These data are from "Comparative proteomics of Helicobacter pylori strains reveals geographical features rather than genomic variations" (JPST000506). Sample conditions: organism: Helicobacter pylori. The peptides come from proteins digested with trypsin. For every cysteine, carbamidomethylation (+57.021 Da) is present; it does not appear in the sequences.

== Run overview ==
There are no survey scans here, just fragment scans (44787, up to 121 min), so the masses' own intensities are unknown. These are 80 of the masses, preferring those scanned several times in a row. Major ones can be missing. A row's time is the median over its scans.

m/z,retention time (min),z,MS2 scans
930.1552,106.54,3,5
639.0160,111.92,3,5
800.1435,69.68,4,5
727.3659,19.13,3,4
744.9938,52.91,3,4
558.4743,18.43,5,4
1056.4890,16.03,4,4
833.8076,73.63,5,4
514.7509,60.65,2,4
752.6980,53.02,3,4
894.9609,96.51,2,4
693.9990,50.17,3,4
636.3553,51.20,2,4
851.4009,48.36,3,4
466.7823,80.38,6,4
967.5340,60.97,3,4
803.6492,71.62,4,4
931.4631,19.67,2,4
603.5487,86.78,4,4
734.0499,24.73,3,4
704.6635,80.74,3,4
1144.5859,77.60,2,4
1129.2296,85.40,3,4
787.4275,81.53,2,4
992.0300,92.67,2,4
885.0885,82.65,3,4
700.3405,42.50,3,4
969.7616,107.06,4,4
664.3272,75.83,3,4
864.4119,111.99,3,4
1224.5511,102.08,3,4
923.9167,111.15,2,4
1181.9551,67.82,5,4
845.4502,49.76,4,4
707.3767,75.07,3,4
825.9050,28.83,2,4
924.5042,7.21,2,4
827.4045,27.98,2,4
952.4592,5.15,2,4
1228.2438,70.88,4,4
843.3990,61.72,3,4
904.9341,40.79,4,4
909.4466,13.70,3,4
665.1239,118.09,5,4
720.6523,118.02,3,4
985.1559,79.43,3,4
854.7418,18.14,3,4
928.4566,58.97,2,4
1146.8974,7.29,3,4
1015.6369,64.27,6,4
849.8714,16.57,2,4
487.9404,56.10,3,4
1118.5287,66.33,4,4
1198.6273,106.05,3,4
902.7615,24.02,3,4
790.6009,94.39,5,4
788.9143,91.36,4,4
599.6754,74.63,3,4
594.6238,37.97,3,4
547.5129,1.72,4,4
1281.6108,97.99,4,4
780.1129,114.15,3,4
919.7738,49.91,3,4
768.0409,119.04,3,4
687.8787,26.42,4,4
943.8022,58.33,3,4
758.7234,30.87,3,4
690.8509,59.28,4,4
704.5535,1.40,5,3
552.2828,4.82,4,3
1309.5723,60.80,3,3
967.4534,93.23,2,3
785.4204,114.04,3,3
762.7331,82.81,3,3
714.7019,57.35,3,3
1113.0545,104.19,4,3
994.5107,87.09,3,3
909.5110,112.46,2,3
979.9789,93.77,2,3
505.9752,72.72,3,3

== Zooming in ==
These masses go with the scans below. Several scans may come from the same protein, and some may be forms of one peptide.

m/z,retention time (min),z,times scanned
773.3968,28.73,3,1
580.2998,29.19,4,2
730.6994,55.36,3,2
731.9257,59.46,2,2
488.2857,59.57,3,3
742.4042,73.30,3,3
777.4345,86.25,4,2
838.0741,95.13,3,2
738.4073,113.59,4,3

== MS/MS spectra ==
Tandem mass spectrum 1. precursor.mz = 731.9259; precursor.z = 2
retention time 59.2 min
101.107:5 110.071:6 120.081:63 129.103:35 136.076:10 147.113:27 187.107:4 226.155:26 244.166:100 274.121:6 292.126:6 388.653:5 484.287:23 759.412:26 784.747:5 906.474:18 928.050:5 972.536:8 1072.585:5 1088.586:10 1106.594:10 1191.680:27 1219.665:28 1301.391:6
Possible sequences:
- RIVDFGAFLSLPK (confidence 99%)
Fragment ions:
101.107,Imm-K
120.081,Imm-F
129.103,y1-H2O
147.113,y1
226.155,y2-H2O
244.166,y2
484.287,b4
759.412,b7
906.474,b8
1088.586,b10-H2O
1106.594,b10
1191.680,a11
1219.665,b11

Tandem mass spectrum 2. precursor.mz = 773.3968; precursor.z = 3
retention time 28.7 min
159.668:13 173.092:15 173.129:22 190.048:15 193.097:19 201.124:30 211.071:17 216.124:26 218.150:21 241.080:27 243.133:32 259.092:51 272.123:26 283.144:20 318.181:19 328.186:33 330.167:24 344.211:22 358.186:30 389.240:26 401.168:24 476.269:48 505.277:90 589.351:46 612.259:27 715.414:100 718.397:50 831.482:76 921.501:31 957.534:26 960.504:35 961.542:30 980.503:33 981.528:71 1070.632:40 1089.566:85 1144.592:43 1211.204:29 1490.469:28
Possible sequences:
- KISEAHSEFSLEEIELSLEK (confidence 90%)
Fragment ions:
330.167,int(ISE)
389.240,y3
476.269,y4
589.351,y5
718.397,y6
831.482,y7
960.504,y8
1089.566,y9

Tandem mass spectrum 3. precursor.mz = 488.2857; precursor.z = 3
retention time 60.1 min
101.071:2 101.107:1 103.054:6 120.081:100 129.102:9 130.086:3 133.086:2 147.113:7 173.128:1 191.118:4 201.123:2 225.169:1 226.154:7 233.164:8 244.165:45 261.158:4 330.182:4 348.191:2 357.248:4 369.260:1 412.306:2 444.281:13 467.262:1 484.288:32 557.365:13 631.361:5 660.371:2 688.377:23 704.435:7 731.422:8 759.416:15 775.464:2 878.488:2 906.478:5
Same neutral mass as scan 1, in a different charge state. Recurring here: that scan's b4, b7, b8, y1 and y2.
Possible sequences:
- RIVDFGAFLSLPK (confidence 99%)
Fragment ions:
101.107,Imm-K
120.081,Imm-F
129.102,y1-H2O
130.086,y1-NH3
147.113,y1
173.128,int(LS-CO)
201.123,int(LS)
226.154,y2-H2O
233.164,int(FL-CO)
244.165,y2
261.158,int(FL)
330.182,int(FLS-H2O)
348.191,int(FLS)
357.248,y3
369.260,b3
444.281,y4
467.262,b4-NH3
484.288,b4
557.365,y5
631.361,b5
688.377,b6
704.435,y6
731.422,a7
759.416,b7
775.464,y7
878.488,a8
906.478,b8

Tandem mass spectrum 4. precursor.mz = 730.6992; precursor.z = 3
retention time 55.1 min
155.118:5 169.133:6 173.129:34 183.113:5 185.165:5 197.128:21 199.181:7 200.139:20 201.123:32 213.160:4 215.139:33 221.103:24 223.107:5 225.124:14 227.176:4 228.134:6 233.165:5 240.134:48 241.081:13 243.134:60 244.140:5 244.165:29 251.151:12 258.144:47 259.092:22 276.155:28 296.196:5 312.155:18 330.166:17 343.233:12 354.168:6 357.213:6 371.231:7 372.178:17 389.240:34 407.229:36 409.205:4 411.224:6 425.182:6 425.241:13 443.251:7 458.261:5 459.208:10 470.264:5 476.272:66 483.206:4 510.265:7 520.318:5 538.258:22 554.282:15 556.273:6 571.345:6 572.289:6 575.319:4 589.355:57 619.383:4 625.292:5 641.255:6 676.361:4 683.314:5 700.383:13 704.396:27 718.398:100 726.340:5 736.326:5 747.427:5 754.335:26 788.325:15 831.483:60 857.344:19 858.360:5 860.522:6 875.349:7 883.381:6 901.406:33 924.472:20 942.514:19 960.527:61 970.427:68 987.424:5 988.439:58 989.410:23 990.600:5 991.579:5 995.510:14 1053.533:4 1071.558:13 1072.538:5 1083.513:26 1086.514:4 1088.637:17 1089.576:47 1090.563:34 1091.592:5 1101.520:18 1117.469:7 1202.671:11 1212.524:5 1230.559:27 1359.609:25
Relative to scan 2, the neutral mass is about 128.09 Da lighter. The peaks in common include that scan's y3, y4, y5, y6, y7 and y9.
Possible sequences:
- ISEAHSEFSLEEIELSLEK (confidence 99%)
Fragment ions:
173.129,a2
183.113,b2-H2O
201.123,b2
215.139,int(LE-CO)
225.124,int(LE-H2O)
241.081,int(EE-H2O)
243.134,int(LE)
244.140,int(LE) iso1
258.144,y2-H2O
259.092,int(EE)
276.155,y2
312.155,b3-H2O
330.166,b3
354.168,int(LEE-H2O)
371.231,y3-H2O
372.178,int(LEE)
389.240,y3
425.182,int(SEAH)
443.251,int(IELS)
458.261,y4-H2O
459.208,int(SLEE)
476.272,y4
510.265,a5
538.258,b5
571.345,y5-H2O
589.355,y5
625.292,b6
700.383,y6-H2O
718.398,y6
726.340,a7
736.326,b7-H2O
754.335,b7
831.483,y7
901.406,b8
942.514,y8-H2O
960.527,y8
970.427,b9-H2O
988.439,b9
1071.558,y9-H2O
1072.538,y9-NH3
1083.513,b10-H2O
1089.576,y9
1090.563,y9 iso1
1101.520,b10
1230.559,b11
1359.609,b12

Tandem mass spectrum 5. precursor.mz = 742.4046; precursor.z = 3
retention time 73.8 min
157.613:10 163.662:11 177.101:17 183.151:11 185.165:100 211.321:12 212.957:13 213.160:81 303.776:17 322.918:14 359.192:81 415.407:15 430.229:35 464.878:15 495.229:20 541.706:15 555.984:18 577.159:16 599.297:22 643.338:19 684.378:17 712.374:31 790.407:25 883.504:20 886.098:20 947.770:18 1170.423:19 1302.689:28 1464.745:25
Possible sequences:
- IVINFSHLPATEIFNVAPDK (confidence 90%)
Fragment ions:
185.165,a2
213.160,b2
359.192,y3
430.229,y4
643.338,y6
790.407,y7

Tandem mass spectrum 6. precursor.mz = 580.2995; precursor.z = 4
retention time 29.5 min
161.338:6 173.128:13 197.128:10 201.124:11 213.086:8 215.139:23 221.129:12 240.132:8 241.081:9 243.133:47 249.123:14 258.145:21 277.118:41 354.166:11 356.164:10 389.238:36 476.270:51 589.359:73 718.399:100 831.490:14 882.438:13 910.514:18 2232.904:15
The same neutral mass as scan 2, in a different charge state. Shared peaks include scan 2's y3, y4, y5, y6 and y7.
Possible sequences:
- KISEAHSEFSLEEIELSLEK (confidence 90%)
Fragment ions:
173.128,int(IS-CO)
201.124,int(IS)
215.139,int(LE-CO)
221.129,b4-NH3^2
243.133,int(LE)
249.123,int(EF-CO)
258.145,y2-H2O
277.118,int(EF)
389.238,y3
476.270,y4
589.359,y5
718.399,y6
831.490,y7
882.438,b8

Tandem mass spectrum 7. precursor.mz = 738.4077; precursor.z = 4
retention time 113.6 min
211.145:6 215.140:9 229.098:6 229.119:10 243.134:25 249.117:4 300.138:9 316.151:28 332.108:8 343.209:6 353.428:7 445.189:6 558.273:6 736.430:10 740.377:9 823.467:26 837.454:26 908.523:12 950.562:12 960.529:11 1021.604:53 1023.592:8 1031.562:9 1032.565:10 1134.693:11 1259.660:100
Possible sequences:
- ALEEVRPILIESDLLPMAHSSILFTR (confidence 90%)
Fragment ions:
211.145,int(PI)
215.140,int(LE-CO)
229.098,int(PM)
229.119,int(EV)
243.134,int(LE)
300.138,int(PMA)
316.151,int(SDL)
332.108,int(ESD)
445.189,int(IESD)
736.430,y6
823.467,y7
908.523,b8
960.529,y8
1021.604,b9
1031.562,y9
1032.565,y9 iso1
1134.693,b10
1259.660,y11

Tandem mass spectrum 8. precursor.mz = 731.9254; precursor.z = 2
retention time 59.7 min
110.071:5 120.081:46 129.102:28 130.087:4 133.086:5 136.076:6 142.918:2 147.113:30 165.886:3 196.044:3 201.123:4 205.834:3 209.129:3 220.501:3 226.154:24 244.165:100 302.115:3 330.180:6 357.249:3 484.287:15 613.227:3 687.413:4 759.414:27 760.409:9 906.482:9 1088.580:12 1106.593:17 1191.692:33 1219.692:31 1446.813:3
The same neutral mass as scan 3, in a different charge state and at about the same time. Shared peaks include that scan's b4, b7, b8, y1, y2 and y3.
Possible sequences:
- RIVDFGAFLSLPK (confidence 99%)
Fragment ions:
120.081,Imm-F
129.102,y1-H2O
130.087,y1-NH3
147.113,y1
201.123,int(LS)
226.154,y2-H2O
244.165,y2
357.249,y3
484.287,b4
687.413,y6-NH3
759.414,b7
760.409,b7 iso1
906.482,b8
1088.580,b10-H2O
1106.593,b10
1191.692,a11
1219.692,b11

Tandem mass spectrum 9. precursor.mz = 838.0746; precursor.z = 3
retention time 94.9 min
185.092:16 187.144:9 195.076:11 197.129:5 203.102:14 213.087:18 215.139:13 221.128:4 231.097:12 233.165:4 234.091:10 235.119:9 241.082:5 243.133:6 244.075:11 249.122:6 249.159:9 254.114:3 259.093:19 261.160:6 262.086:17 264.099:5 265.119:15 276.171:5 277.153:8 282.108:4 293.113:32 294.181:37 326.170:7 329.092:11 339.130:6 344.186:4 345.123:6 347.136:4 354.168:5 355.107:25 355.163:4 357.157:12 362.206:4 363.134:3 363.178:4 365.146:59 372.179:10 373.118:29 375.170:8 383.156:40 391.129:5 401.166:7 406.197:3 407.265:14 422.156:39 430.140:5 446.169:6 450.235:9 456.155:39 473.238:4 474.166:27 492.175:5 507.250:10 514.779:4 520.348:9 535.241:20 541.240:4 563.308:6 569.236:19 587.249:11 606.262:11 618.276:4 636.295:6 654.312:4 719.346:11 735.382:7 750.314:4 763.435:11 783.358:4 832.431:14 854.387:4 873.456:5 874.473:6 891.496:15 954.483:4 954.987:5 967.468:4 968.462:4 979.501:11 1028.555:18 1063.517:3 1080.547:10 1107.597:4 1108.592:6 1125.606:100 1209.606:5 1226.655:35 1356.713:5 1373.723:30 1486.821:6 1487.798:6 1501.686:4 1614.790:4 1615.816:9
Possible sequences:
- ETCTLYEEIFTPHQNELLFK (confidence 99%)
Fragment ions:
187.144,int(TL-CO)
197.129,int(TL-H2O)
203.102,a2
213.087,b2-H2O
215.139,int(TL)
221.128,int(FT-CO)
231.097,b2
233.165,int(IF-CO)
234.091,int(TC-CO)
235.119,int(PH)
241.082,int(EE-H2O)
243.133,int(EI)
244.075,int(TC-H2O)
249.122,int(FT)
259.093,int(EE)
261.160,int(IF)
262.086,int(TC)
265.119,int(YE-CO)
276.171,y2-H2O
277.153,y2-NH3
293.113,int(YE)
294.181,y2
354.168,int(EEI-H2O)
357.157,int(CTL-H2O)
362.206,int(IFT)
363.134,a3
363.178,int(PHQ)
372.179,int(EEI)
373.118,b3-H2O
375.170,int(CTL)
391.129,b3
406.197,int(LYE)
407.265,y3
422.156,int(YEE)
474.166,b4-H2O
492.175,b4
507.250,int(TLYE)
514.779,y8^2
520.348,y4
535.241,int(LYEE)
563.308,y9^2
587.249,b5-H2O
606.262,int(PHQNE)
719.346,int(PHQNEL)
750.314,b6-H2O
763.435,y6
874.473,y7-NH3
891.496,y7
954.483,y15^2
954.987,y15^2 iso1
1028.555,y8
1107.597,y9-H2O
1108.592,y9-NH3
1125.606,y9
1226.655,y10
1356.713,y11-NH3
1373.723,y11
1486.821,y12

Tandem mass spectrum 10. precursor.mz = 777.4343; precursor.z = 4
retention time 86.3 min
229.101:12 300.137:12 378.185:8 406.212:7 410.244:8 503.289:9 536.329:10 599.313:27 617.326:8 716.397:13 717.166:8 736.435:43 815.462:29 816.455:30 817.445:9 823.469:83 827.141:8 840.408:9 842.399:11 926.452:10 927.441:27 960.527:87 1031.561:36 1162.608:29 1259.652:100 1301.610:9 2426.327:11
Relative to scan 7, this peptide measures about 156.11 Da heavier. Recurring here: scan 7's y6, y7, y8, y9 and y11.
Possible sequences:
- RALEEVRPILIESDLLPMAHSSILFTR (confidence 90%)
Fragment ions:
229.101,int(PM)
300.137,int(PMA)
406.212,y3-NH3
536.329,y4
599.313,b5
716.397,b19^3
736.435,y6
823.469,y7
960.527,y8
1031.561,y9
1162.608,y10
1259.652,y11

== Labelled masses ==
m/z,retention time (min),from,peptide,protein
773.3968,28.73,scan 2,KISEAHSEFSLEEIELSLEK,pnp
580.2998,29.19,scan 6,KISEAHSEFSLEEIELSLEK,pnp
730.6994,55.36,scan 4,ISEAHSEFSLEEIELSLEK,pnp
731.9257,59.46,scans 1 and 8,RIVDFGAFLSLPK,pnp
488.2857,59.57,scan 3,RIVDFGAFLSLPK,pnp
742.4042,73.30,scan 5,IVINFSHLPATEIFNVAPDK,a variant or close relative of pnp
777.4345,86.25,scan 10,RALEEVRPILIESDLLPMAHSSILFTR,pnp
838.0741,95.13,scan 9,ETCTLYEEIFTPHQNELLFK,a variant or close relative of pnp
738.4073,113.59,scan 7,ALEEVRPILIESDLLPMAHSSILFTR,pnp

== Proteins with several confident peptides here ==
- Scans 1, 2, 3, 4, 5, 6, 7, 8, 9 and 10: 7 peptides of Polyribonucleotide nucleotidyltransferase (pnp, O25812) or of its close relatives.